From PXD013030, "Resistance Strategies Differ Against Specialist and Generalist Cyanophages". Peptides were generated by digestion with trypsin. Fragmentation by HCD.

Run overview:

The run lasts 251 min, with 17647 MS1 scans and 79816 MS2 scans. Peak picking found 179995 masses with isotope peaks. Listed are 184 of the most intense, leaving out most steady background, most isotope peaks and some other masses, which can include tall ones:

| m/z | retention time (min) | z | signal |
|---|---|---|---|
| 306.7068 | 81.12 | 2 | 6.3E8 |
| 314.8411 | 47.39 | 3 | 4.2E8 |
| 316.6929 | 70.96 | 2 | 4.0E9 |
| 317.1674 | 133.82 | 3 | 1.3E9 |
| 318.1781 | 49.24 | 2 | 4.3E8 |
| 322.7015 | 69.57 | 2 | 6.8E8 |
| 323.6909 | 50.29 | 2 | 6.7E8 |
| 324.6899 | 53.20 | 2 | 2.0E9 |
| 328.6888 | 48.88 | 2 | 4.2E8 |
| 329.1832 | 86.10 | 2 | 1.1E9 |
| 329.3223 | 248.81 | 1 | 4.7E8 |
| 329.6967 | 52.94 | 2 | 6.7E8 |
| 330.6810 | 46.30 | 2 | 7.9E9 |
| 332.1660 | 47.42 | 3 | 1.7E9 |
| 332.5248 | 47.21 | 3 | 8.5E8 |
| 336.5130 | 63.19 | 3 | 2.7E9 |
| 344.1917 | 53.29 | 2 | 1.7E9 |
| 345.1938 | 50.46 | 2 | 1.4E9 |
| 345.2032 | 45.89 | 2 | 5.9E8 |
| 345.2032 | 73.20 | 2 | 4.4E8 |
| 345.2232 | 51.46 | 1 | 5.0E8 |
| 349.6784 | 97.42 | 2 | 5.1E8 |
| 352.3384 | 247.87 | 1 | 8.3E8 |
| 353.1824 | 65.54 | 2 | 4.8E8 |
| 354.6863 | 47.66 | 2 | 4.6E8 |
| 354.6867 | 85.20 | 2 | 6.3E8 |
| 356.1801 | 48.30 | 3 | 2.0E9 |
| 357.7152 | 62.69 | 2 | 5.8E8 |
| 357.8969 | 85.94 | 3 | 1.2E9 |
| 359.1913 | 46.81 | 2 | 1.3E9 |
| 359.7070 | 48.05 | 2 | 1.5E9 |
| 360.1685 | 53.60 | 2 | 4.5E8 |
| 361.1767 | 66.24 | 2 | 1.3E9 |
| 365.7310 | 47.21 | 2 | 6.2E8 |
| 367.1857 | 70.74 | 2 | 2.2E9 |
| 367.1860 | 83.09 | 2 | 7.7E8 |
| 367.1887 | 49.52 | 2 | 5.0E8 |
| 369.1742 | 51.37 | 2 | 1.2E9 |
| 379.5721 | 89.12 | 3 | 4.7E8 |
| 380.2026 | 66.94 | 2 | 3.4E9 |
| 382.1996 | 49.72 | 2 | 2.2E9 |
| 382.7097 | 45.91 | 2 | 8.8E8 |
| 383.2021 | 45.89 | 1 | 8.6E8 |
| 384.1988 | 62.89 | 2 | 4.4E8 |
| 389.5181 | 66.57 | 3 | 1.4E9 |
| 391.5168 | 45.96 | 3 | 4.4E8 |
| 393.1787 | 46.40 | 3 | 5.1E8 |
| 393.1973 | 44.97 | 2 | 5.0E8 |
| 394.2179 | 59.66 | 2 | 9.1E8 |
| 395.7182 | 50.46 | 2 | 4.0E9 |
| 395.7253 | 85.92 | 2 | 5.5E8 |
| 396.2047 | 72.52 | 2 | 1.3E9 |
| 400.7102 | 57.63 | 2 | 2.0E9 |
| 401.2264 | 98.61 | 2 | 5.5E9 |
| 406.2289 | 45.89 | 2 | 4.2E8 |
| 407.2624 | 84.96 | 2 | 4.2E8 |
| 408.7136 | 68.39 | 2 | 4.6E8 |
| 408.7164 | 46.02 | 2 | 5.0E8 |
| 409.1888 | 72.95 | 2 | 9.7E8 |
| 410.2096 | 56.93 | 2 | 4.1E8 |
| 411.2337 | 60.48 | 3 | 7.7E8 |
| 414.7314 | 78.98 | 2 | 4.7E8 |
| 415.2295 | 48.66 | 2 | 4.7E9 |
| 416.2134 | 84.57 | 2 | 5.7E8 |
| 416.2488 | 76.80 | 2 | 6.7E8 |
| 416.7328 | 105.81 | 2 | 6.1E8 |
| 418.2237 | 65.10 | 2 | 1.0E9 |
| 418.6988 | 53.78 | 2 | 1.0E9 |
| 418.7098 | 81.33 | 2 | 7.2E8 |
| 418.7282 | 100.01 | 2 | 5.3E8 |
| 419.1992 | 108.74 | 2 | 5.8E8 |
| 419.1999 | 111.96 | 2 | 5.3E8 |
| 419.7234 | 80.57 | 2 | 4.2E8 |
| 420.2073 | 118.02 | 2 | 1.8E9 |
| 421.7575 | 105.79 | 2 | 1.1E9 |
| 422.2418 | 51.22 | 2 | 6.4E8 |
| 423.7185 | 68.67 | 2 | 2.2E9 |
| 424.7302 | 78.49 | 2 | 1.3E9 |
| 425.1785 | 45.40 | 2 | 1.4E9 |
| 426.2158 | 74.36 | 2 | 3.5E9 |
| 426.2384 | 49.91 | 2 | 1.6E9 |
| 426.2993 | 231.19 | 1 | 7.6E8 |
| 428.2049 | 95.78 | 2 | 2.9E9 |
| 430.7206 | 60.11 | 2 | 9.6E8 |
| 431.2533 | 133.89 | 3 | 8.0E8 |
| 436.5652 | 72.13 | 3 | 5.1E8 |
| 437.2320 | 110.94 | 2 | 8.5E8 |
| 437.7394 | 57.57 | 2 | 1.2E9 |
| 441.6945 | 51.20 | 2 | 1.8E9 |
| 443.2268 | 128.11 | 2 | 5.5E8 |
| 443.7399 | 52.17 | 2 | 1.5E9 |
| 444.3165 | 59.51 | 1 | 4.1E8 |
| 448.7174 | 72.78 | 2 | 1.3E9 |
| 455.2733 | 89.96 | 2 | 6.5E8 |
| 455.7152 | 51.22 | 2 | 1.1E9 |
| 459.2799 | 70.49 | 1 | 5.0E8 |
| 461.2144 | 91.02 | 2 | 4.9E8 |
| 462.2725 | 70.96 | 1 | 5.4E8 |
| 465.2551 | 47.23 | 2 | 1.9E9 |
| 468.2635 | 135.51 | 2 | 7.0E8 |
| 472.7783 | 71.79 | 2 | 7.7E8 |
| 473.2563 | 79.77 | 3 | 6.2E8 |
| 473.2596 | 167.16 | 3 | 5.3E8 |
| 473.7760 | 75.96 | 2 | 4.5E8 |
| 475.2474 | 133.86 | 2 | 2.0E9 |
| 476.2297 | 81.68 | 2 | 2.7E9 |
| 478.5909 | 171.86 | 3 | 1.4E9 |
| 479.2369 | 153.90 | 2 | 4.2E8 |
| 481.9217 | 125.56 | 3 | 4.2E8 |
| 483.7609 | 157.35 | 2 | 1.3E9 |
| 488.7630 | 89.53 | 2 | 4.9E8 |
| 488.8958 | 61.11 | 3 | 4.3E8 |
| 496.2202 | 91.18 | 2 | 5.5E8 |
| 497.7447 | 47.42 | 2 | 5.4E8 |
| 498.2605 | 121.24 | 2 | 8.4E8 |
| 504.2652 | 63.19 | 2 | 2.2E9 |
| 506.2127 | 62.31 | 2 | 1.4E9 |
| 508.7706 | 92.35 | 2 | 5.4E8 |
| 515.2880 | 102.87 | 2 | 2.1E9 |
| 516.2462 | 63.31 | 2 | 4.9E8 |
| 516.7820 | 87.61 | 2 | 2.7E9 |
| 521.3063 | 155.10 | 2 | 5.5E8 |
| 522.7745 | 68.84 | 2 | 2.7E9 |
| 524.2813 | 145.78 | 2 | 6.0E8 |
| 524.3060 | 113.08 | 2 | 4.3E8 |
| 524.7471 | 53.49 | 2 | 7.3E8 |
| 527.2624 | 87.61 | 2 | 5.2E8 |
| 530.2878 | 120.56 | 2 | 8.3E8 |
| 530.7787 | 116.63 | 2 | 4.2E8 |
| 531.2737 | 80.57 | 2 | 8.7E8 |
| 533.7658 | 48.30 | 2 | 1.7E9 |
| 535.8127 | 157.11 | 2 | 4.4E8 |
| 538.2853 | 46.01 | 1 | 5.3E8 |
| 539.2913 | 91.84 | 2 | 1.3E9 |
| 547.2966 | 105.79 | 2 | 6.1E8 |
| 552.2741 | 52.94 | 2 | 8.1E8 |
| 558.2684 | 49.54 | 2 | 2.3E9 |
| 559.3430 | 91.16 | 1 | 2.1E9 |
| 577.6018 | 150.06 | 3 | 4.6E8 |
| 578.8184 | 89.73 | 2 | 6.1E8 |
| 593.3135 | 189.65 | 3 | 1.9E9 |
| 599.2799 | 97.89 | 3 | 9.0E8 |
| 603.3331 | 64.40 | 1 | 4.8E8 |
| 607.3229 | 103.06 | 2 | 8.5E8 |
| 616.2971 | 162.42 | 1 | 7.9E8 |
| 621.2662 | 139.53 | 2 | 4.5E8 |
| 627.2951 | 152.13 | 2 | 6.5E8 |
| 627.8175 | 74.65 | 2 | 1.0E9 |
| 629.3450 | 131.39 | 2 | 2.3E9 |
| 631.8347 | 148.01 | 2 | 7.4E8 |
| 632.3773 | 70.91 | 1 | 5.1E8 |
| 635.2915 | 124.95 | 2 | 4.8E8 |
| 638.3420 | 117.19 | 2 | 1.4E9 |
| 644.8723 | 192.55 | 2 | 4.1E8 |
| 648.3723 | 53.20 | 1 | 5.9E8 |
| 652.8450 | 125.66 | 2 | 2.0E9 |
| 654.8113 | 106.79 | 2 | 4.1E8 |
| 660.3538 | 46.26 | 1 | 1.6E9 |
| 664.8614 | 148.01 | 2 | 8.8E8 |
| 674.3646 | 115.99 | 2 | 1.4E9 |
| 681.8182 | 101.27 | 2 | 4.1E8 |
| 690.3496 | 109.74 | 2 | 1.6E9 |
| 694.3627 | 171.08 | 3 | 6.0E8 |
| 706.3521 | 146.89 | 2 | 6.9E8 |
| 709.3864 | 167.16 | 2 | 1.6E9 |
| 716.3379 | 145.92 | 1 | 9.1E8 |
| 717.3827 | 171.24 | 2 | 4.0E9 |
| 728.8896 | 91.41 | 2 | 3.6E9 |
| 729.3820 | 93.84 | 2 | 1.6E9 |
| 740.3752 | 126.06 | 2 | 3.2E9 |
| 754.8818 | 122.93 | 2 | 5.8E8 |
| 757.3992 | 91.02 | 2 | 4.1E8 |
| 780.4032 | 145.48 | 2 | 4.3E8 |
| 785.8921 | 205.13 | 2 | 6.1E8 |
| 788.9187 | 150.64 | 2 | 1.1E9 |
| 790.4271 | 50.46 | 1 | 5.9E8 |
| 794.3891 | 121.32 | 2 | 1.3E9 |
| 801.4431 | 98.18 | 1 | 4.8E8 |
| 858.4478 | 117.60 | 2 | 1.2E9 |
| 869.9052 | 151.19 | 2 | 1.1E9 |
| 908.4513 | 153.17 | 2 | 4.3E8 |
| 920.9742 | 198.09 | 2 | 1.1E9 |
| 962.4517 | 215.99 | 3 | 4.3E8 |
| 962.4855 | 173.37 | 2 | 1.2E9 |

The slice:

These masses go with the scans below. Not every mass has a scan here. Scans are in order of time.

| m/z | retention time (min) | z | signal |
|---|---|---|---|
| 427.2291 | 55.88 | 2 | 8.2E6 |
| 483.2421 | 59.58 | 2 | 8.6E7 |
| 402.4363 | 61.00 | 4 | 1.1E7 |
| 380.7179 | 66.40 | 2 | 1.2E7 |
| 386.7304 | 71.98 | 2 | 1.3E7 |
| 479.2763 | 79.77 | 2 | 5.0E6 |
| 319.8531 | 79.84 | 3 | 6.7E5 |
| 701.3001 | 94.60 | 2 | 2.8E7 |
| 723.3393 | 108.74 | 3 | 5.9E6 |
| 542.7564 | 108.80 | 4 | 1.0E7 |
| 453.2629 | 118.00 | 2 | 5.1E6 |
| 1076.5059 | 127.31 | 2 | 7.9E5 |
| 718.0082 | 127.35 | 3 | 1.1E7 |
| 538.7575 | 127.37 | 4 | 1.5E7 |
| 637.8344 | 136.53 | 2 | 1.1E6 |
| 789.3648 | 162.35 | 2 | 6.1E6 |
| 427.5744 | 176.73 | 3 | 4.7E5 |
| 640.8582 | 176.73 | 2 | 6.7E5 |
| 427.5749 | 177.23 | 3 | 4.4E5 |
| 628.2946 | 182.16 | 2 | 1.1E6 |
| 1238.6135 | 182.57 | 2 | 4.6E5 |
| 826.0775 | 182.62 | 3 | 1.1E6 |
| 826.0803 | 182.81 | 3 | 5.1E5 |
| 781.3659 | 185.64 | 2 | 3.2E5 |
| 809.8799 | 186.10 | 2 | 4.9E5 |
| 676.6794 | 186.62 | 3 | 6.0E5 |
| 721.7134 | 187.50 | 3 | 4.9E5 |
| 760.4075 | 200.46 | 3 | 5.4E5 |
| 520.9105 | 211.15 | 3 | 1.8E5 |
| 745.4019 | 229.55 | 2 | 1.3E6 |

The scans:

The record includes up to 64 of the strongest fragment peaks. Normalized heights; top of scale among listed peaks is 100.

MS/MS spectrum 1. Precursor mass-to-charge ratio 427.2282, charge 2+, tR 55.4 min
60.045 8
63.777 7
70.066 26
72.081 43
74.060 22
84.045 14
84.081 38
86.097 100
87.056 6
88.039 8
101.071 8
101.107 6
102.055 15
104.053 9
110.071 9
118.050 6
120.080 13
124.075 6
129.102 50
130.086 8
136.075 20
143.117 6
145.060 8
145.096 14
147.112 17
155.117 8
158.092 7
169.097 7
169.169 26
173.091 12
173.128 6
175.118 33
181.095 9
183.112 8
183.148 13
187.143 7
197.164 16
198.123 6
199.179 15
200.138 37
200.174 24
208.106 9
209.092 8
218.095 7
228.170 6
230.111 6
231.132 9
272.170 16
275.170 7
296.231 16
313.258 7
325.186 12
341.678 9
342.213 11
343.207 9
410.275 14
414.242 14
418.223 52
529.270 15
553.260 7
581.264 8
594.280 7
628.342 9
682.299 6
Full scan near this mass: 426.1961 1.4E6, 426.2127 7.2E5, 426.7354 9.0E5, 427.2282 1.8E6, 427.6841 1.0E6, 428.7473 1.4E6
Peak labels:
  175.12 y(1) +R
  272.17 y(2) +P
  343.21 y(3) +A
  414.24 y(4) +A
  529.27 y(5) +D
  628.34 y(6) +V
  325.19 b(3) +QPV
  158.09 y(1)-NH3
  208.11 b(2)-H2O
  209.09 b(2)-NH3
  101.07 a(1)
  198.12 a(2)
  418.22 precursor-H2O²⁺
  70.07 immonium P
  72.08 immonium V
  84.05 immonium Q-NH3
  88.04 immonium D
Suggested sequence: QPVDAAPR
Conf.: 0.99
Other contenders: none close

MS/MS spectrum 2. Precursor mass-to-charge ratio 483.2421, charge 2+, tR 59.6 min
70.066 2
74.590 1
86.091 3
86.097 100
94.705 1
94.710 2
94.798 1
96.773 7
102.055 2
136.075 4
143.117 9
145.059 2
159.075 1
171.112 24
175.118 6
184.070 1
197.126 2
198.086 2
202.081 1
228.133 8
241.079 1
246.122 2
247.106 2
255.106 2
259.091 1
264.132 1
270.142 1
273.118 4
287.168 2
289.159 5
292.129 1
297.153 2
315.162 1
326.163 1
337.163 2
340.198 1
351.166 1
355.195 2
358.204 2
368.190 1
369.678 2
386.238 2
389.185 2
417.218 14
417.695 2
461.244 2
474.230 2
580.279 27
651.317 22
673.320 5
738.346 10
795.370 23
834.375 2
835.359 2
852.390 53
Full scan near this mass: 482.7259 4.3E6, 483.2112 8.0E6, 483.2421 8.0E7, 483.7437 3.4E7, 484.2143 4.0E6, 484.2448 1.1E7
Peak labels:
  175.12 y(1) +R
  289.16 y(2) +N
  417.22 y(3) +Q
  580.28 y(4) +Y
  651.32 y(5) +A
  326.16 y(5)²⁺
  738.35 y(6) +S
  369.68 y(6)²⁺
  795.37 y(7) +G
  852.39 y(8) +G
  171.11 b(2) +LG
  228.13 b(3) +G
  315.16 b(4) +S
  389.19 y(7)-H2O²⁺
  834.38 y(8)-H2O
  835.36 y(8)-NH3
  417.70 y(8)-H2O²⁺
  297.15 b(4)-H2O
  368.19 b(5)-H2O
  143.12 a(2)
  287.17 a(4)
  145.06 int(GS)
  159.08 int(SA)
  184.07 int(GGS-H2O)
  202.08 int(GGS)
  264.13 int(YQ-CO)
  273.12 int(GGSA)
  292.13 int(YQ)
  86.10 immonium L/I
  136.08 immonium Y
Suggested sequence: LGGSAYQNR
Conf.: 0.99
Other contenders: none close

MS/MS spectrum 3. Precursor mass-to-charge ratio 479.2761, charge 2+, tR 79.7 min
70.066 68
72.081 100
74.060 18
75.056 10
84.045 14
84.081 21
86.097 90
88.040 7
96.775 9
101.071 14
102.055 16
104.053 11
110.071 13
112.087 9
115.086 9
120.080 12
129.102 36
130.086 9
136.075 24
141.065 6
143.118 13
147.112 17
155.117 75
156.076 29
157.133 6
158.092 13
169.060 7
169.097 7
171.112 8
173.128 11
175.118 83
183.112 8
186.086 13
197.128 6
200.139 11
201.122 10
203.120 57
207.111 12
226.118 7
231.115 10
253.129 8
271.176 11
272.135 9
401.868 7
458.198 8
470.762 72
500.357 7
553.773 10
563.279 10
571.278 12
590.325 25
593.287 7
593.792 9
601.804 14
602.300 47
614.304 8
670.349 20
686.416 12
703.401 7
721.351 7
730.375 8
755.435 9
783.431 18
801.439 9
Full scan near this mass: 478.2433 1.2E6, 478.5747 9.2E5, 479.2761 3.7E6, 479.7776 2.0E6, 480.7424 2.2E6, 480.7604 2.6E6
Peak labels:
  175.12 y(1) +R
  500.36 y(4) +IVL
  686.42 y(6) +GE
  801.44 y(7) +D
  272.14 b(2) +RD
  458.20 b(4) +GE
  571.28 b(5) +I
  670.35 b(6) +V
  783.43 b(7) +L
  158.09 y(1)-NH3
  271.18 y(2)-NH3
  755.44 a(7)
  470.76 precursor-NH3²⁺
  72.08 immonium V
  84.05 immonium E-H2O
  86.10 immonium L/I
  88.04 immonium D
  102.06 immonium E
  112.09 immonium R-NH3
Suggested sequence: RDGEIVLR
Conf.: 0.99
Other contenders: none close

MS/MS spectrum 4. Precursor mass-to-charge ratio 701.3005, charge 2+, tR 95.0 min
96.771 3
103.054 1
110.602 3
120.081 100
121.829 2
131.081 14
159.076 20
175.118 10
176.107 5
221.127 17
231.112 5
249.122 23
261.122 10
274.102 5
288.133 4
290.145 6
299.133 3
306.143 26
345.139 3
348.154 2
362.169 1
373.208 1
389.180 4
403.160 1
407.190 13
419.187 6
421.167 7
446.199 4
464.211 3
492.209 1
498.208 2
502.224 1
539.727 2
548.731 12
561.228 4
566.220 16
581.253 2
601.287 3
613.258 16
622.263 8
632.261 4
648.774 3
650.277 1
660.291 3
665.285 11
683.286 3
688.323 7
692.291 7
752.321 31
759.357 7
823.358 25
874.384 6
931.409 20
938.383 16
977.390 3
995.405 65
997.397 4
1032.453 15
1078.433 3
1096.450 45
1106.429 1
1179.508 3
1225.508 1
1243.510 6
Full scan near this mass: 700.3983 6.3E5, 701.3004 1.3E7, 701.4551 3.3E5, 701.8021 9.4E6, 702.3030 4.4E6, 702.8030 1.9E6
Peak labels:
  175.12 y(1) +R
  290.15 y(2) +D
  419.19 y(3) +E
  566.22 y(4) +M[Oxidation]
  665.29 y(5) +V
  752.32 y(6) +S
  823.36 y(7) +A
  938.38 y(8) +D
  995.41 y(9) +G
  498.21 y(9)²⁺
  1096.45 y(10) +T
  548.73 y(10)²⁺
  1243.51 y(11) +F
  622.26 y(11)²⁺
  159.08 b(2) +SA
  306.14 b(3) +F
  407.19 b(4) +T
  464.21 b(5) +G
  650.28 b(7) +DA
  502.22 y(4)-CH4SO
  601.29 y(5)-CH4SO
  688.32 y(6)-CH4SO
  759.36 y(7)-CH4SO
  874.38 y(8)-CH4SO
  931.41 y(9)-CH4SO
  977.39 y(9)-H2O
  1032.45 y(10)-CH4SO
  1078.43 y(10)-H2O
  539.73 y(10)-H2O²⁺
  1225.51 y(11)-H2O
  613.26 y(11)-H2O²⁺
  648.77 y(12)-H2O²⁺
  288.13 b(3)-H2O
  389.18 b(4)-H2O
  446.20 b(5)-H2O
  561.23 b(6)-H2O
  632.26 b(7)-H2O
  131.08 a(2)
  692.29 precursor-H2O²⁺
  221.13 int(FT-CO)
  231.11 int(FT-H2O)
  249.12 int(FT)
  274.10 int(TGD)
  345.14 int(TGDA)
  421.17 int(FTGD)
  120.08 immonium F
Suggested sequence: SAFTGDASVM[Oxidation]EDR
Conf.: 0.99
Other contenders: none close

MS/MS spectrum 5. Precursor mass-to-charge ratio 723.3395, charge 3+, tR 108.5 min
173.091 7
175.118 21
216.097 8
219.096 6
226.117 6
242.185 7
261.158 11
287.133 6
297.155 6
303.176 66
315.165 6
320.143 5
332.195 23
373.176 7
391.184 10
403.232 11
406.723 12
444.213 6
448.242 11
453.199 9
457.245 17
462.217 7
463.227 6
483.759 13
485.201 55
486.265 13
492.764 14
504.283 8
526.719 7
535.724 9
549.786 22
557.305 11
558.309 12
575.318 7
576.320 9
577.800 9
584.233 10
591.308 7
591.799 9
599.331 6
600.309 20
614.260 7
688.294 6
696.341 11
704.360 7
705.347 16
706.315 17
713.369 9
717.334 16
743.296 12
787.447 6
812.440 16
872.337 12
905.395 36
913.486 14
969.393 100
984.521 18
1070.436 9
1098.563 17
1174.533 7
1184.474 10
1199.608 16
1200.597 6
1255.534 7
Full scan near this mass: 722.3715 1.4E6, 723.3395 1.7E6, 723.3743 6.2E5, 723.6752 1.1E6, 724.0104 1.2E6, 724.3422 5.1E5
Peak labels:
  175.12 y(1) +R
  614.26 y(4) +M[Oxidation]YE
  743.30 y(5) +E
  872.34 y(6) +E
  969.39 y(7) +P
  485.20 y(7)²⁺
  1070.44 y(8) +T
  535.72 y(8)²⁺
  1184.47 y(9) +N
  1255.53 y(10) +A
  599.33 b(5)
  713.37 b(6) +N
  812.44 b(7) +V
  406.72 b(7)²⁺
  913.49 b(8) +T
  457.25 b(8)²⁺
  984.52 b(9) +A
  492.76 b(9)²⁺
  1098.56 b(10) +N
  549.79 b(10)²⁺
  1199.61 b(11) +T
  600.31 b(11)²⁺
  287.13 y(2)-NH3
  905.40 y(7)-CH4SO
  453.20 y(7)-CH4SO²⁺
  526.72 y(8)-H2O²⁺
  584.23 y(9)-NH3²⁺
  696.34 b(6)-NH3
  448.24 b(8)-H2O²⁺
  483.76 b(9)-H2O²⁺
  591.31 b(11)-H2O²⁺
  591.80 b(11)-NH3²⁺
  717.33 precursor-H2O³⁺
  173.09 int(TA)
  216.10 int(NT)
  297.16 int(NVT-H2O)
  315.17 int(NVT)
Suggested sequence: KGHYLNVTANTPEEM[Oxidation]YER
Conf.: 0.99
Other contenders: none close

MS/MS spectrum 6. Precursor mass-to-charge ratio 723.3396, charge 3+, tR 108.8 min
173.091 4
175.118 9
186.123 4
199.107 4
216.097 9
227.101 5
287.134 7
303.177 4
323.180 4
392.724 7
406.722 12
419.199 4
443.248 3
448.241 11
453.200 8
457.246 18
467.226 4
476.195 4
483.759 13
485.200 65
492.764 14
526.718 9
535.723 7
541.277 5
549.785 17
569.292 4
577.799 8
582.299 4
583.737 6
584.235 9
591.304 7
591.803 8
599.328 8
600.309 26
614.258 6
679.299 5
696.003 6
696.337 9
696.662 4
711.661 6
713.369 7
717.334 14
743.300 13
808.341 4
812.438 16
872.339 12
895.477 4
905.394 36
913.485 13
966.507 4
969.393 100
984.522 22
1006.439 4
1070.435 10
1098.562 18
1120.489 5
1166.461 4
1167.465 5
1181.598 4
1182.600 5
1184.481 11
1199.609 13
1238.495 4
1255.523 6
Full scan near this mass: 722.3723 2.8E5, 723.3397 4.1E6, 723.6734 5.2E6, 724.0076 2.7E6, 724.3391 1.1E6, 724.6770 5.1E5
The same precursor as scan 5 and at about the same time. The peaks in common include that scan's y(5), y(6), y(7), y(7)²⁺, y(8), y(8)²⁺, y(9) and y(10).
Peak labels:
  175.12 y(1) +R
  467.23 y(3) +YE
  614.26 y(4) +M[Oxidation]
  743.30 y(5) +E
  872.34 y(6) +E
  969.39 y(7) +P
  485.20 y(7)²⁺
  1070.44 y(8) +T
  535.72 y(8)²⁺
  1184.48 y(9) +N
  1255.52 y(10) +A
  186.12 b(2) +KG
  323.18 b(3) +H
  599.33 b(5) +YL
  713.37 b(6) +N
  812.44 b(7) +V
  406.72 b(7)²⁺
  913.49 b(8) +T
  457.25 b(8)²⁺
  984.52 b(9) +A
  492.76 b(9)²⁺
  1098.56 b(10) +N
  549.79 b(10)²⁺
  1199.61 b(11) +T
  600.31 b(11)²⁺
  287.13 y(2)-NH3
  679.30 y(5)-CH4SO
  808.34 y(6)-CH4SO
  905.39 y(7)-CH4SO
  453.20 y(7)-CH4SO²⁺
  476.20 y(7)-H2O²⁺
  1006.44 y(8)-CH4SO
  526.72 y(8)-H2O²⁺
  1120.49 y(9)-CH4SO
  1167.47 y(9)-NH3
  583.74 y(9)-H2O²⁺
  584.24 y(9)-NH3²⁺
  1238.50 y(10)-NH3
  582.30 b(5)-NH3
  696.34 b(6)-NH3
  895.48 b(8)-H2O
  448.24 b(8)-H2O²⁺
  966.51 b(9)-H2O
  483.76 b(9)-H2O²⁺
  541.28 b(10)-NH3²⁺
  1181.60 b(11)-H2O
  591.30 b(11)-H2O²⁺
  717.33 precursor-H2O³⁺
  173.09 int(TA)
  199.11 int(TP)
  216.10 int(NT)
  227.10 int(PE)
  591.80 b(11)-H2O²⁺+i
  1182.60 b(11)-H2O+i
Suggested sequence: KGHYLNVTANTPEEM[Oxidation]YER
Conf.: 0.99
Other contenders: none close

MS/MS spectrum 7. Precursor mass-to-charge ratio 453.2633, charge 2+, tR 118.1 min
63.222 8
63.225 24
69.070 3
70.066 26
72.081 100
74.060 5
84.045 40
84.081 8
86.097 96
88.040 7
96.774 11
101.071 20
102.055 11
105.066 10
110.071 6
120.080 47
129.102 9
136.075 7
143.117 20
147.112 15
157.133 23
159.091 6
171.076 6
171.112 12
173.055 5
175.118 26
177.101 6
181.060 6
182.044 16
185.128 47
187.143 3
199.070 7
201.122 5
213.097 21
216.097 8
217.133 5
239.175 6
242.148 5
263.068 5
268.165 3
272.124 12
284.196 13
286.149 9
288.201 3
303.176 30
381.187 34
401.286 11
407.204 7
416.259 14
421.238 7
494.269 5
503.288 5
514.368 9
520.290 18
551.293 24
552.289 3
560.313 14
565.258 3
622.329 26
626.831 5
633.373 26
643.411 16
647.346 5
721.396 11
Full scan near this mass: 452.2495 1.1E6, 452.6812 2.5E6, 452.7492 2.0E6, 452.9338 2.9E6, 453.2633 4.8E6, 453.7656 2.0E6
Peak labels:
  213.10 y(2) +HG
  381.19 y(4) +PA
  494.27 y(5) +L
  551.29 y(6) +G
  622.33 y(7) +A
  721.40 y(8) +V
  185.13 b(2) +LA
  284.20 b(3) +V
  157.13 a(2)
  143.12 int(AV-CO)
  171.11 int(AV)
  242.15 int(AVA)
  268.17 int(GLP)
  70.07 immonium P
  72.08 immonium V
  86.10 immonium L/I
  110.07 immonium H
Suggested sequence: LAVAGLPAHG
Conf.: 0.99
Other contenders: none close

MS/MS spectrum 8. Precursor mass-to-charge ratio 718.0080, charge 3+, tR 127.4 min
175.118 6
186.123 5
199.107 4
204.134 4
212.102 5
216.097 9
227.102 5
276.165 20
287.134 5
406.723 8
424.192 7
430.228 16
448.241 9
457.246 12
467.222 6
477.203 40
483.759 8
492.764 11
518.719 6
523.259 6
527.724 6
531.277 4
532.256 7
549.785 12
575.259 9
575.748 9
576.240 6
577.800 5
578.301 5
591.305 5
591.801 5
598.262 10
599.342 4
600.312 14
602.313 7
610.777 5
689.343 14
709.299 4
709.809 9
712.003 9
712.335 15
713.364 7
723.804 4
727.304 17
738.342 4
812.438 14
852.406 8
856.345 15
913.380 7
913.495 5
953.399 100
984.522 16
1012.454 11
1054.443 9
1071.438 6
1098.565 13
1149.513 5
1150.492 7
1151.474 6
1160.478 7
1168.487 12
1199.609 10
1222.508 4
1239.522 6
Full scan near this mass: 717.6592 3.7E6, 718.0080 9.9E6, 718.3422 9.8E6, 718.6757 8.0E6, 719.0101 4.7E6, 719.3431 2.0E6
Relative to scan 5, the neutral mass is about 15.99 Da lighter. Shared peaks include scan 5's b(8)²⁺, b(9), b(9)²⁺, b(10), b(10)²⁺, b(11), b(11)²⁺ and y(1). Moved by the same mass, divided by the ion's charge: scan 5's y(4) to 598.26, y(5) to 727.30, y(6) to 856.35, y(7) to 953.40, y(7)²⁺ to 477.20.
Peak labels:
  175.12 y(1) +R
  467.22 y(3) +YE
  598.26 y(4) +M
  727.30 y(5) +E
  856.35 y(6) +E
  953.40 y(7) +P
  477.20 y(7)²⁺
  1054.44 y(8) +T
  527.72 y(8)²⁺
  1168.49 y(9) +N
  1239.52 y(10) +A
  1012.45 y(17)²⁺
  186.12 b(2) +KG
  713.36 b(6)
  812.44 b(7) +V
  406.72 b(7)²⁺
  457.25 b(8)²⁺ +T
  984.52 b(9) +A
  492.76 b(9)²⁺
  1098.57 b(10) +N
  549.79 b(10)²⁺
  1199.61 b(11) +T
  600.31 b(11)²⁺
  287.13 y(2)-NH3
  709.30 y(5)-H2O
  518.72 y(8)-H2O²⁺
  575.75 y(9)-H2O²⁺
  576.24 y(9)-NH3²⁺
  1222.51 y(10)-NH3
  448.24 b(8)-H2O²⁺
  483.76 b(9)-H2O²⁺
  591.31 b(11)-H2O²⁺
  591.80 b(11)-NH3²⁺
  712.00 precursor-H2O³⁺
  712.34 precursor-NH3³⁺
  199.11 int(TP)
  216.10 int(NT)
  227.10 int(PE)
Suggested sequence: KGHYLNVTANTPEEMYER
Conf.: 0.99
Other contenders: none close

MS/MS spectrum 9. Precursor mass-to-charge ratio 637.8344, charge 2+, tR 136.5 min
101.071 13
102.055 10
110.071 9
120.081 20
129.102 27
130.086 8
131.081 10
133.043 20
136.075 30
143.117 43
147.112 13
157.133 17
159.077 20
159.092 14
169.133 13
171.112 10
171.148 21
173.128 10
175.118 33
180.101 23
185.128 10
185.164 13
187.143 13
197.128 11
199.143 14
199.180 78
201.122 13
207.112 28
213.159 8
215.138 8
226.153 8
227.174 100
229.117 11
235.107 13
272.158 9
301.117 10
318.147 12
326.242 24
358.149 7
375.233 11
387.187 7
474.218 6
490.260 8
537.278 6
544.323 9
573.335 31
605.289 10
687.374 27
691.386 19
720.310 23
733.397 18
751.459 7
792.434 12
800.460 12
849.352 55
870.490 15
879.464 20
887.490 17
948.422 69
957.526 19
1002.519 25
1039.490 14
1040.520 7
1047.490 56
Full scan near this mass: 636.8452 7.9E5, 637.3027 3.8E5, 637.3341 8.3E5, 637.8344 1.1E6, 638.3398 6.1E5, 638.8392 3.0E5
Peak labels:
  175.12 y(1) +R
  375.23 y(3) +SI
  490.26 y(4) +D
  605.29 y(5) +D
  720.31 y(6) +D
  849.35 y(7) +E
  948.42 y(8) +V
  1047.49 y(9) +V
  227.17 b(2) +LL
  326.24 b(3) +V
  199.18 a(2)
  102.06 immonium E
Suggested sequence: LLVVEDDDSIR selected as M+1
Conf.: 0.99
Other contenders: none close

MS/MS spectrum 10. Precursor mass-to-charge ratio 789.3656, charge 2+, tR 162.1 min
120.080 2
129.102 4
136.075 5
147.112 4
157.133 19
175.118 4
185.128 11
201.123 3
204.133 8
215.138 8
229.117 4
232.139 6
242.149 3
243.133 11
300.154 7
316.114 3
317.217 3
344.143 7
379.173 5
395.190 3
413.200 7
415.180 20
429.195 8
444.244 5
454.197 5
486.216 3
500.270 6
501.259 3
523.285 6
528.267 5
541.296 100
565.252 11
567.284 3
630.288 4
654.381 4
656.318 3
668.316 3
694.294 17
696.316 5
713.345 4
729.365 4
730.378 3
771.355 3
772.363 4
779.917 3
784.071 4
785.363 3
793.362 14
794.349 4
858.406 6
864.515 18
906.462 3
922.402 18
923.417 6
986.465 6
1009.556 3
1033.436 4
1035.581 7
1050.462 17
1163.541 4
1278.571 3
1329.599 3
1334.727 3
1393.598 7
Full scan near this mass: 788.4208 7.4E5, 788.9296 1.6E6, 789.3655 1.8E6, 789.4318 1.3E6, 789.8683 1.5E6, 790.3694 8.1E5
Peak labels:
  175.12 y(1) +R
  232.14 y(2) +G
  379.17 y(3) +M[Oxidation]
  565.25 y(4) +W
  694.29 y(5) +E
  793.36 y(6) +V
  922.40 y(7) +E
  1050.46 y(8) +Q
  1163.54 y(9) +L
  1278.57 y(10) +D
  1393.60 y(11) +D
  185.13 b(2) +AI
  300.15 b(3) +D
  415.18 b(4) +D
  528.27 b(5) +L
  656.32 b(6) +Q
  785.36 b(7) +E
  729.37 y(6)-CH4SO
  858.41 y(7)-CH4SO
  986.47 y(8)-CH4SO
  1033.44 y(8)-NH3
  1329.60 y(11)-CH4SO
  157.13 a(2)
  500.27 a(5)
  344.14 int(IDD)
  486.22 int(DLQE)
Suggested sequence: AIDDLQEVEWM[Oxidation]GR
Conf.: 0.99
Other contenders: none close

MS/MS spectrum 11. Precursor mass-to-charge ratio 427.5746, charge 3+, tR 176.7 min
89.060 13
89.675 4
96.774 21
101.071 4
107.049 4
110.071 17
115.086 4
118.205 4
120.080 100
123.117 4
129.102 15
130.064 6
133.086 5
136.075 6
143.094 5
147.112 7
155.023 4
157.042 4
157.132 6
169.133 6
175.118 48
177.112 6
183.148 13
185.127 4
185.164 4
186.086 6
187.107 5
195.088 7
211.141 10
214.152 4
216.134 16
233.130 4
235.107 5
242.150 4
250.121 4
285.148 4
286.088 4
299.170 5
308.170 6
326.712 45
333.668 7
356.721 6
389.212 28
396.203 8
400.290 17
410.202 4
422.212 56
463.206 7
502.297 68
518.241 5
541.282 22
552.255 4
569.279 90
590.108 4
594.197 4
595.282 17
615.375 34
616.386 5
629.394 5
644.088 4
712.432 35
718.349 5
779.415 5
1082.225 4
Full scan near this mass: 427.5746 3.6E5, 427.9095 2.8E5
Peak labels:
  175.12 y(1) +R
  389.21 y(3) +VD
  502.30 y(4) +L
  615.38 y(5) +L
  712.43 y(6) +P
  356.72 y(6)²⁺
  195.09 b(2) +HG
  308.17 b(3) +L
  422.21 b(4) +N
  569.28 b(5) +F
  285.15 b(5)²⁺
  333.67 b(6)²⁺ +P
  779.42 b(7) +L
  552.26 b(5)-NH3
  541.28 a(5)
  183.15 int(PL-CO)
  211.14 int(PL)
  110.07 immonium H
  120.08 immonium F
Suggested sequence: HGLNFPLLVDR
Conf.: 0.99
Other contenders: none close

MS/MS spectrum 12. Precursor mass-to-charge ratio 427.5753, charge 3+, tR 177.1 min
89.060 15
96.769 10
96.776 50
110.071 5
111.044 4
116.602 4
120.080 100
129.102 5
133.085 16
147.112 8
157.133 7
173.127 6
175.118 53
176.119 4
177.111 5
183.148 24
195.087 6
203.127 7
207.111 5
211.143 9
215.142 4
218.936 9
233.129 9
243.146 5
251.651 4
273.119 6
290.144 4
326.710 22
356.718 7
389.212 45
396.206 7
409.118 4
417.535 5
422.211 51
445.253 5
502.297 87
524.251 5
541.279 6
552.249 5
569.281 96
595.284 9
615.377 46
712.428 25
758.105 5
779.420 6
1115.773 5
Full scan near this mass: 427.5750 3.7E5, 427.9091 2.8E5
Same precursor as scan 11 and at about the same time. Shared peaks include scan 11's b(5), b(7), y(1), y(3), y(4), y(5), y(6) and y(6)²⁺.
Peak labels:
  175.12 y(1) +R
  290.14 y(2) +D
  389.21 y(3) +V
  502.30 y(4) +L
  251.65 y(4)²⁺
  615.38 y(5) +L
  712.43 y(6) +P
  356.72 y(6)²⁺
  195.09 b(2) +HG
  422.21 b(4) +LN
  569.28 b(5) +F
  779.42 b(7) +PL
  273.12 y(2)-NH3
  552.25 b(5)-NH3
  183.15 int(PL-CO)
  211.14 int(PL)
  110.07 immonium H
  120.08 immonium F
Suggested sequence: HGLNFPLLVDR
Conf.: 0.99
Other contenders: none close

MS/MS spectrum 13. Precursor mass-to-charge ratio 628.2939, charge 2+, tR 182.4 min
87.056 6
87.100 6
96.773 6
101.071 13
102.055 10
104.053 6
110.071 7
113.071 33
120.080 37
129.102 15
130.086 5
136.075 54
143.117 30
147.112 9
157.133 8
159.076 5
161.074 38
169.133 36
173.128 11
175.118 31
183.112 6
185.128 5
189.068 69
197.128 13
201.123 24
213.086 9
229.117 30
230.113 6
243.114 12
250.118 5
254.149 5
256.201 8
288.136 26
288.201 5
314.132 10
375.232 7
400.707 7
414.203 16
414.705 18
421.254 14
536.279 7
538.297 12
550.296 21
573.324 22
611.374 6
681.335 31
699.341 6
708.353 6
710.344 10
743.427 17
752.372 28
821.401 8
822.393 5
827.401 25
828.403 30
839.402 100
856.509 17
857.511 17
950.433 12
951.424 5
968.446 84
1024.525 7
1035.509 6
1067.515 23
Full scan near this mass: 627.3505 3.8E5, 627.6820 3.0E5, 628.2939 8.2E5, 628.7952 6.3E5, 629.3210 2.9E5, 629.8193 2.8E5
Peak labels:
  175.12 y(1) +R
  421.25 y(3) +FV
  550.30 y(4) +E
  681.34 y(5) +M
  752.37 y(6) +A
  839.40 y(7) +S
  968.45 y(8) +E
  1067.52 y(9) +V
  189.07 b(2) +GM
  288.14 b(3) +V
  821.40 y(7)-H2O
  950.43 y(8)-H2O
  951.42 y(8)-NH3
  161.07 a(2)
  159.08 int(SA)
  201.12 int(VE-CO)
  229.12 int(VE)
  102.06 immonium E
  104.05 immonium M
  120.08 immonium F
Suggested sequence: GMVESAMEFVR
Conf.: 0.99
Other contenders: none close

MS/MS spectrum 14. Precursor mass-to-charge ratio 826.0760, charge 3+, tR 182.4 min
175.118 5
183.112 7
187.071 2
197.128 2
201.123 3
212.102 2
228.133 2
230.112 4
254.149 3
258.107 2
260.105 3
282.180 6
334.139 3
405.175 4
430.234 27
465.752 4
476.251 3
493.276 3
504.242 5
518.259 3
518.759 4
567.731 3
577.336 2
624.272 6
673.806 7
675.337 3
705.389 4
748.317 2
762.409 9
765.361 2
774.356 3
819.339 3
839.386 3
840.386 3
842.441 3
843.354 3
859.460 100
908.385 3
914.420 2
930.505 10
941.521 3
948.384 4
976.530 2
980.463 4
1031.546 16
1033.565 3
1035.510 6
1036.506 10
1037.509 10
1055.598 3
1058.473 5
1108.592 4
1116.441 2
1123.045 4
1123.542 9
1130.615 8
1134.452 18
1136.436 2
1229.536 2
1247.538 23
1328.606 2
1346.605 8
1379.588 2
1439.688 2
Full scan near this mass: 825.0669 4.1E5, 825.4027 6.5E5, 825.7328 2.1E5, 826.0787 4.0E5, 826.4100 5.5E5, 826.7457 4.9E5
Peak labels:
  175.12 y(1) +R
  577.34 y(5)
  705.39 y(7) +GA
  762.41 y(8) +G
  859.46 y(9) +P
  430.23 y(9)²⁺
  930.51 y(10) +A
  465.75 y(10)²⁺
  1031.55 y(11) +T
  1130.62 y(12) +V
  334.14 b(3) +FGE
  405.18 b(4) +A
  504.24 b(5) +V
  748.32 b(7) +DE
  819.34 b(8) +A
  948.38 b(9) +E
  1134.45 b(11) +GE
  1247.54 b(12) +L
  1346.61 b(13) +V
  842.44 y(9)-NH3
  1116.44 b(11)-H2O
  1229.54 b(12)-H2O
  1328.61 b(13)-H2O
  476.25 a(5)
  183.11 int(VT-H2O)
  187.07 int(GE)
  201.12 int(VT)
  212.10 int(PGG)
  258.11 int(GEA)
Suggested sequence: FGEAVDEAEGELVVTAPGGASTTLR
Conf.: 0.99
Other contenders: none close

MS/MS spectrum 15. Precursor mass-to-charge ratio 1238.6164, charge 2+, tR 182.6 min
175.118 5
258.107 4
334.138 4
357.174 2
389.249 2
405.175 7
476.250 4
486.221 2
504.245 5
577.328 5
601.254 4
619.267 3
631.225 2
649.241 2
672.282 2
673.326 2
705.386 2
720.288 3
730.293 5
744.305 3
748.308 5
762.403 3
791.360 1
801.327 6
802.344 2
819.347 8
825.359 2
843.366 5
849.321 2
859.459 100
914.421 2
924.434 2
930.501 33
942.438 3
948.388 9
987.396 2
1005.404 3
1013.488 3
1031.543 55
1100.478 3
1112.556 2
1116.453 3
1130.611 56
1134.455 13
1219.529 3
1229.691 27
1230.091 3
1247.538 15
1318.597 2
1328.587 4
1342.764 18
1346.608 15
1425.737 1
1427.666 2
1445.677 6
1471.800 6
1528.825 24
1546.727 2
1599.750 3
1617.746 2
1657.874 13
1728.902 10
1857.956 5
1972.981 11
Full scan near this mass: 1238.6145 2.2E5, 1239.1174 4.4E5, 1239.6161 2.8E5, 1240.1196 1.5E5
Same neutral mass as scan 14, at another charge and at about the same time. The peaks in common include that scan's y(1), y(5), y(7), y(8), y(9), y(10), y(11) and y(12).
Peak labels:
  175.12 y(1) +R
  389.25 y(3) +TL
  577.33 y(5) +ST
  705.39 y(7) +GA
  762.40 y(8) +G
  859.46 y(9) +P
  930.50 y(10) +A
  1031.54 y(11) +T
  1130.61 y(12) +V
  1229.69 y(13) +V
  1342.76 y(14) +L
  1471.80 y(15) +E
  1528.83 y(16) +G
  1657.87 y(17) +E
  1728.90 y(18) +A
  1857.96 y(19) +E
  1972.98 y(20) +D
  334.14 b(3) +FGE
  405.18 b(4) +A
  504.25 b(5) +V
  619.27 b(6) +D
  748.31 b(7) +E
  819.35 b(8) +A
  948.39 b(9) +E
  1005.40 b(10) +G
  1134.46 b(11) +E
  1247.54 b(12) +L
  1346.61 b(13) +V
  1445.68 b(14) +V
  1546.73 b(15) +T
  1617.75 b(16) +A
  601.25 b(6)-H2O
  730.29 b(7)-H2O
  987.40 b(10)-H2O
  1116.45 b(11)-H2O
  1328.59 b(13)-H2O
  1427.67 b(14)-H2O
  1599.75 b(16)-H2O
  476.25 a(5)
  1230.09 precursor-NH3²⁺
  258.11 int(GEA)
  357.17 int(GEAV)
Suggested sequence: FGEAVDEAEGELVVTAPGGASTTLR
Conf.: 0.99
Other contenders: none close

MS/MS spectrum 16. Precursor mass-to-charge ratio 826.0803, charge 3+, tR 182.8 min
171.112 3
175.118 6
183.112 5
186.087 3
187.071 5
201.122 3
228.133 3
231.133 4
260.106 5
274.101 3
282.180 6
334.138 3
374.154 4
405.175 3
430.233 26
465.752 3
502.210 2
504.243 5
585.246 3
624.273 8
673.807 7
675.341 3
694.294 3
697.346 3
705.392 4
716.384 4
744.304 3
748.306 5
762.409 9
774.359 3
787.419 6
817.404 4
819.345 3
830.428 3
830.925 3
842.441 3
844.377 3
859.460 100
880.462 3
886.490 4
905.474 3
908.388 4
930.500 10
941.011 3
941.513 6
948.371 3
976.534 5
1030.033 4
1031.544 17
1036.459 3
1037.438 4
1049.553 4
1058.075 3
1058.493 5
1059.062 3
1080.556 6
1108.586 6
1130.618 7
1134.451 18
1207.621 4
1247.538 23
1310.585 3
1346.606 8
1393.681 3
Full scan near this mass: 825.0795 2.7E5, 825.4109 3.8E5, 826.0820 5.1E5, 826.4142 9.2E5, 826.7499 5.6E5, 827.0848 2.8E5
Same neutral mass as scan 15, at another charge and at about the same time. Shared peaks include scan 15's b(13), y(1), y(7), y(8), y(9), y(10), y(11) and y(12).
Peak labels:
  175.12 y(1) +R
  705.39 y(7)
  762.41 y(8) +G
  859.46 y(9) +P
  430.23 y(9)²⁺
  930.50 y(10) +A
  465.75 y(10)²⁺
  1031.54 y(11) +T
  1130.62 y(12) +V
  334.14 b(3) +FGE
  405.18 b(4) +A
  504.24 b(5) +V
  748.31 b(7) +DE
  819.35 b(8) +A
  1134.45 b(11) +EGE
  1247.54 b(12) +L
  1346.61 b(13) +V
  842.44 y(9)-NH3
  171.11 int(AV)
  183.11 int(VT-H2O)
  186.09 int(GGA)
  187.07 int(GE)
  201.12 int(VT)
Suggested sequence: FGEAVDEAEGELVVTAPGGASTTLR
Conf.: 0.99
Other contenders: none close

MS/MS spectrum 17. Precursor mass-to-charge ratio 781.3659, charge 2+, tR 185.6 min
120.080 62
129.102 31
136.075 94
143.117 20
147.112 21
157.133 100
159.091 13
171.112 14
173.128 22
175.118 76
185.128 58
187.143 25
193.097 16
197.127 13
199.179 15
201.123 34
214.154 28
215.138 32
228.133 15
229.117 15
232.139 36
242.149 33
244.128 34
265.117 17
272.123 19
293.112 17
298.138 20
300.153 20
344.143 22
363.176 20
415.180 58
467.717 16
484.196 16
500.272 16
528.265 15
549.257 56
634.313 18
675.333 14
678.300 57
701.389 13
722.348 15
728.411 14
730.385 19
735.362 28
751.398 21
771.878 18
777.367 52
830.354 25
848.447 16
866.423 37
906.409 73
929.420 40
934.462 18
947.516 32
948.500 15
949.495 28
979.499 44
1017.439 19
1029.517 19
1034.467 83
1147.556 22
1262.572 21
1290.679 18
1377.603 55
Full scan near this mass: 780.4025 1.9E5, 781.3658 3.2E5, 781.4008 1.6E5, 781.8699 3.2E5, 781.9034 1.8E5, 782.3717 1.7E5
Relative to scan 10, this peptide measures about 16.00 Da lighter. Shared peaks include that scan's b(2), b(3), b(4), b(5), y(1) and y(2). Moved by the same mass: scan 10's y(3) to 363.18, y(4) to 549.26, y(5) to 678.30, y(6) to 777.37, y(7) to 906.41.
Peak labels:
  175.12 y(1) +R
  232.14 y(2) +G
  363.18 y(3) +M
  549.26 y(4) +W
  678.30 y(5) +E
  777.37 y(6) +V
  906.41 y(7) +E
  1034.47 y(8) +Q
  1147.56 y(9) +L
  1262.57 y(10) +D
  1377.60 y(11) +D
  185.13 b(2) +AI
  300.15 b(3) +D
  415.18 b(4) +D
  528.27 b(5) +L
  1017.44 y(8)-NH3
  866.42 b(8)-H2O
  157.13 a(2)
  500.27 a(5)
  201.12 int(ID-CO)
  214.15 int(LQ-CO)
  229.12 int(ID)
  242.15 int(LQ)
  344.14 int(IDD)
  159.09 immonium W
Suggested sequence: AIDDLQEVEWMGR
Conf.: 0.99
Other contenders: none close

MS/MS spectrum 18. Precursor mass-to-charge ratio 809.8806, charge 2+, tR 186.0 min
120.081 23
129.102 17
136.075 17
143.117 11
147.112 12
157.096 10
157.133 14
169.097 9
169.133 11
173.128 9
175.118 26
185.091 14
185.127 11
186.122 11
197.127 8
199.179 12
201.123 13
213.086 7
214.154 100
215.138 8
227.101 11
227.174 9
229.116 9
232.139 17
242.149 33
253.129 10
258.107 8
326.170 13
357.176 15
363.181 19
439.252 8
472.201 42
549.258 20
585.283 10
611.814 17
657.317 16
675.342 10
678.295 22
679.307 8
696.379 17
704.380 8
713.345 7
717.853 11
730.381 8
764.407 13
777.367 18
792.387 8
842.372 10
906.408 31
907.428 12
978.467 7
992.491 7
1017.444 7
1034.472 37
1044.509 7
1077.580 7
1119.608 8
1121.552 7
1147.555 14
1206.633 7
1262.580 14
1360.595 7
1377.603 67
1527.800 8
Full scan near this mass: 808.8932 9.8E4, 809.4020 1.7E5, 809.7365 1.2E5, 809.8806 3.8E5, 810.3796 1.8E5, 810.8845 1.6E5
Against scan 17, this peptide measures about 57.03 Da heavier. Shared peaks include scan 17's y(4), y(5), y(6), y(7), y(8), y(9), y(10) and y(11). Shifted by that mass: that scan's b(3) to 357.18, b(4) to 472.20, b(5) to 585.28.
Peak labels:
  175.12 y(1) +R
  232.14 y(2) +G
  363.18 y(3) +M
  549.26 y(4) +W
  678.30 y(5) +E
  777.37 y(6) +V
  906.41 y(7) +E
  1034.47 y(8) +Q
  1147.56 y(9) +L
  1262.58 y(10) +D
  1377.60 y(11) +D
  242.15 b(2) +[Carbamidomethyl]-AI
  357.18 b(3) +D
  472.20 b(4) +D
  585.28 b(5) +L
  713.35 b(6) +Q
  842.37 b(7) +E
  1017.44 y(8)-NH3
  1360.60 y(11)-NH3
  214.15 a(2)
  201.12 int(ID-CO)
  229.12 int(ID)
  258.11 int(QE)
Suggested sequence: [Carbamidomethyl]-AIDDLQEVEWMGR
Conf.: 0.70
Other contenders: none close

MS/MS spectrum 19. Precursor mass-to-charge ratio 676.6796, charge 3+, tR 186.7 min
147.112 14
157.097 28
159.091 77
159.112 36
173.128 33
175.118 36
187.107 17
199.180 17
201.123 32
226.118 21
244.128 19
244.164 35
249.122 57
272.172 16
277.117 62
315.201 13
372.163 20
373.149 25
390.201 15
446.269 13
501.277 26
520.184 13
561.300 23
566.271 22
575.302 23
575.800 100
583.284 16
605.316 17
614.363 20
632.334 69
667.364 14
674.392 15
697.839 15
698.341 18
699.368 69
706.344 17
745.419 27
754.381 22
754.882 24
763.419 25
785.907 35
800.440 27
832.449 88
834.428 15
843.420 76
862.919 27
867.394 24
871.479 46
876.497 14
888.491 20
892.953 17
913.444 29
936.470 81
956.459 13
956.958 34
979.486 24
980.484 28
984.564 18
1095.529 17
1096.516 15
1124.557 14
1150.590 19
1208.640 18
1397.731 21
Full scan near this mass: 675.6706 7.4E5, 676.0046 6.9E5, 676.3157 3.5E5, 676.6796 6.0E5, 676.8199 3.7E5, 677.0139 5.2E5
Peak labels:
  175.12 y(1) +R
  272.17 y(2) +P
  501.28 y(4) +QT
  614.36 y(5) +I
  800.44 y(6) +W
  871.48 y(7) +A
  984.56 y(8) +L
  1208.64 y(10) +SH
  785.91 y(13)²⁺ +SQF
  843.42 y(14)²⁺ +D
  892.95 y(15)²⁺ +V
  936.47 y(16)²⁺ +S
  157.10 b(2) +GV
  244.13 b(3) +S
  226.12 b(3)-H2O
  372.16 int(FSH)
  159.09 immonium W
Suggested sequence: GVSVDSQFSHLAWIQTPR
Conf.: 0.99
Other contenders: none close

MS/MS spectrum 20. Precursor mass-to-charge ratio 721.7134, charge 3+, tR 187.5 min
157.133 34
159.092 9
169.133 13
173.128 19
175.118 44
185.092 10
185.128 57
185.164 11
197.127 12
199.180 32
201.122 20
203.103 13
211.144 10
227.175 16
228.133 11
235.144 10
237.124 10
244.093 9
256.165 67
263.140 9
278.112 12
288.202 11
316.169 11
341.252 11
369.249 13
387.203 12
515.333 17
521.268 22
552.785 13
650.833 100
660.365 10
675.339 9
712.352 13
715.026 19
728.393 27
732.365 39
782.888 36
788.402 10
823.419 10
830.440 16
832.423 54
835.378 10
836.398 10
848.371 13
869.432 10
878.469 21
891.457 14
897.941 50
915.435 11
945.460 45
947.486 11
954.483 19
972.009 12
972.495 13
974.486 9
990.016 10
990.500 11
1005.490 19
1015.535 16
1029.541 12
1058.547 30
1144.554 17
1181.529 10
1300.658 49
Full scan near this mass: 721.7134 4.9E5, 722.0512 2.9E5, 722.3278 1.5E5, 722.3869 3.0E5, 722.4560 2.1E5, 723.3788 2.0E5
Peak labels:
  175.12 y(1) +R
  288.20 y(2) +I
  878.47 y(8)
  1015.54 y(9) +H
  1300.66 y(12) +PST
  650.83 y(12)²⁺
  732.37 y(13)²⁺ +Y
  782.89 y(14)²⁺ +T
  832.42 y(15)²⁺ +V
  897.94 y(16)²⁺ +M
  954.48 y(17)²⁺ +L
  185.13 b(2) +LA
  256.17 b(3) +A
  369.25 b(4) +L
  823.42 y(15)-H2O²⁺
  1029.54 b(10)-H2O
  157.13 a(2)
  341.25 a(4)
  173.13 int(VT-CO)
  185.09 int(PS)
  201.12 int(VT)
  316.17 int(ALM)
  387.20 int(AALM)
Suggested sequence: LAALMVTYPSTHGVFETGIR
Conf.: 0.99
Other contenders: none close

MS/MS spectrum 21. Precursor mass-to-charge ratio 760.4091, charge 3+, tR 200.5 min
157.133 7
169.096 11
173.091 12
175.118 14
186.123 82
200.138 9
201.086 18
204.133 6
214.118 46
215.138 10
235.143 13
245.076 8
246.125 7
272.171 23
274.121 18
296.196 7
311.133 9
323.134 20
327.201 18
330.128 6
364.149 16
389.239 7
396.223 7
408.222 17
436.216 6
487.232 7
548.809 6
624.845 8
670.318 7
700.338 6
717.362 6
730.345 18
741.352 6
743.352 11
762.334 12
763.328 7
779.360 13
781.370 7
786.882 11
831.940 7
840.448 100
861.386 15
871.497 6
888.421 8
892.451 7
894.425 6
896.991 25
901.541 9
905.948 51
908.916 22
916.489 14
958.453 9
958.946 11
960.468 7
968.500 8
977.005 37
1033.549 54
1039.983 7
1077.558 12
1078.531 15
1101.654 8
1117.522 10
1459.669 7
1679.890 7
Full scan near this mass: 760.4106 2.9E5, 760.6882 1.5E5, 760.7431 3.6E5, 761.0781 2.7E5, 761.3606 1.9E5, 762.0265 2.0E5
Peak labels:
  389.24 y(3) +LEK
  901.54 y(8)
  1101.65 y(10) +SI
  1679.89 y(16)
  840.45 y(16)²⁺
  896.99 y(17)²⁺ +L
  977.01 y(18)²⁺ +C[Carbamidomethyl]
  1033.55 y(19)²⁺ +L
  214.12 b(2) +NV
  327.20 b(3) +L
  487.23 b(4) +C[Carbamidomethyl]
  831.94 y(16)-NH3²⁺
  968.50 y(18)-NH3²⁺
  186.12 a(2)
  215.14 int(TI)
  246.13 int(LC[Carbamidomethyl]-CO)
  274.12 int(LC[Carbamidomethyl])
Suggested sequence: NVLC[Carbamidomethyl]LPGTDHASIAVQTILEK
Conf.: 0.90
Other contenders: none close
Further peaks fit a co-eluting peptide: EEAIWLFGSTDPR/2 at m/z 760.87, with y(1) 175.12, y(2) 272.17, b(3) 330.13, y(7) 779.36, y(8) 892.45, y(9) 1078.53

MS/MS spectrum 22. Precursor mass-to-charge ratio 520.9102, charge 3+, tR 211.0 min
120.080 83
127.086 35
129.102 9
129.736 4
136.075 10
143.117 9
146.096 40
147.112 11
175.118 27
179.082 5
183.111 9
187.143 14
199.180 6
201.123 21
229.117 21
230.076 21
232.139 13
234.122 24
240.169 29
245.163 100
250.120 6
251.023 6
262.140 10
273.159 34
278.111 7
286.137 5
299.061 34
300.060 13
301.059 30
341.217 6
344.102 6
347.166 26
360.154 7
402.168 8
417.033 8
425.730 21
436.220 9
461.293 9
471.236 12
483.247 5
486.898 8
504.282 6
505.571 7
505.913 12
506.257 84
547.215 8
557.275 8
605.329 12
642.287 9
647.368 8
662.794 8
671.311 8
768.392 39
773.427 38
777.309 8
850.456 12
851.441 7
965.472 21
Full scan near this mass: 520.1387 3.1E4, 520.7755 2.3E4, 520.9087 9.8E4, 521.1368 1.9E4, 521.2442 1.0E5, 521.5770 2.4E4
Peak labels: no ion series assigned
Suggested sequence: none found

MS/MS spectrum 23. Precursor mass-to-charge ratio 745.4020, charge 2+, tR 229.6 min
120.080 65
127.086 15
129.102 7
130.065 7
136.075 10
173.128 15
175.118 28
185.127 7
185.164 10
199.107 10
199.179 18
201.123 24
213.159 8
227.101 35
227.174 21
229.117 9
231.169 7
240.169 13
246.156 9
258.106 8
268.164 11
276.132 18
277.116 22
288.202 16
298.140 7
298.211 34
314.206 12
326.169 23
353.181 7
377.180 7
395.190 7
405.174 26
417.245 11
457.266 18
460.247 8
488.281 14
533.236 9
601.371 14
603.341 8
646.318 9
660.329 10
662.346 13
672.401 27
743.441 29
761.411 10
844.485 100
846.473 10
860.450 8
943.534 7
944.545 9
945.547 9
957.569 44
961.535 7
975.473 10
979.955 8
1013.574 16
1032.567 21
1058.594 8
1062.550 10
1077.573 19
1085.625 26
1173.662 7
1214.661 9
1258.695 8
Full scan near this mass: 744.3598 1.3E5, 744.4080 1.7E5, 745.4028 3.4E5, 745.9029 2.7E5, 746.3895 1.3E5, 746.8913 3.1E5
Peak labels:
  175.12 y(1) +R
  288.20 y(2) +L
  844.49 y(7)
  957.57 y(8) +L
  1085.63 y(9) +Q
  277.12 b(2) +EF
  405.17 b(3) +Q
  533.24 b(4) +Q
  646.32 b(5) +L
  377.18 a(3)
  314.21 int(LLS)
  120.08 immonium F
Suggested sequence: EFQQLLSLDQLR
Conf.: 0.98
Other contenders: none close

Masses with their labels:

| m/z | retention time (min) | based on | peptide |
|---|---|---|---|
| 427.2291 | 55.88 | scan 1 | QPVDAAPR |
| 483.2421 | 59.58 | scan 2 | LGGSAYQNR |
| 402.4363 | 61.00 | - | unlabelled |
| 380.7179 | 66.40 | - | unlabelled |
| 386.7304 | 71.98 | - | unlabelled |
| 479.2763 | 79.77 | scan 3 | RDGEIVLR |
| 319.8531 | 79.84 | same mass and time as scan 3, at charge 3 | RDGEIVLR |
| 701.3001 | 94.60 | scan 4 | SAFTGDASVM[Oxidation]EDR |
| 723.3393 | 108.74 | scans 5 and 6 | KGHYLNVTANTPEEM[Oxidation]YER |
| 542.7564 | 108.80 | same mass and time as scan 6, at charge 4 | KGHYLNVTANTPEEM[Oxidation]YER |
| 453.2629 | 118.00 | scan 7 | LAVAGLPAHG |
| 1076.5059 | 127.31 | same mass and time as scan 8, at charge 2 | KGHYLNVTANTPEEMYER |
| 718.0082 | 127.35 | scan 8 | KGHYLNVTANTPEEMYER |
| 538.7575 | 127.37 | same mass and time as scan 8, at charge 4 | KGHYLNVTANTPEEMYER |
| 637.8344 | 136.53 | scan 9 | LLVVEDDDSIR selected as M+1 |
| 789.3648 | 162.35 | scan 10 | AIDDLQEVEWM[Oxidation]GR |
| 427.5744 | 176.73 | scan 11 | HGLNFPLLVDR |
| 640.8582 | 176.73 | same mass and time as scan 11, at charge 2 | HGLNFPLLVDR |
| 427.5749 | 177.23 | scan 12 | HGLNFPLLVDR |
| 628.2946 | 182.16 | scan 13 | GMVESAMEFVR |
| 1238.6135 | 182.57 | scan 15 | FGEAVDEAEGELVVTAPGGASTTLR |
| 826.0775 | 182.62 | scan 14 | FGEAVDEAEGELVVTAPGGASTTLR |
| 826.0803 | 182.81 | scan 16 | FGEAVDEAEGELVVTAPGGASTTLR |
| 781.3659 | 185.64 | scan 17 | AIDDLQEVEWMGR |
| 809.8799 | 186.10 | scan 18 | [Carbamidomethyl]-AIDDLQEVEWMGR (uncertain) |
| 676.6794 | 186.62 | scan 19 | GVSVDSQFSHLAWIQTPR |
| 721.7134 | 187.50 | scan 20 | LAALMVTYPSTHGVFETGIR |
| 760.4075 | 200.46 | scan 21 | NVLC[Carbamidomethyl]LPGTDHASIAVQTILEK |
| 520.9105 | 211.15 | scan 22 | unlabelled |
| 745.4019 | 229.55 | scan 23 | EFQQLLSLDQLR |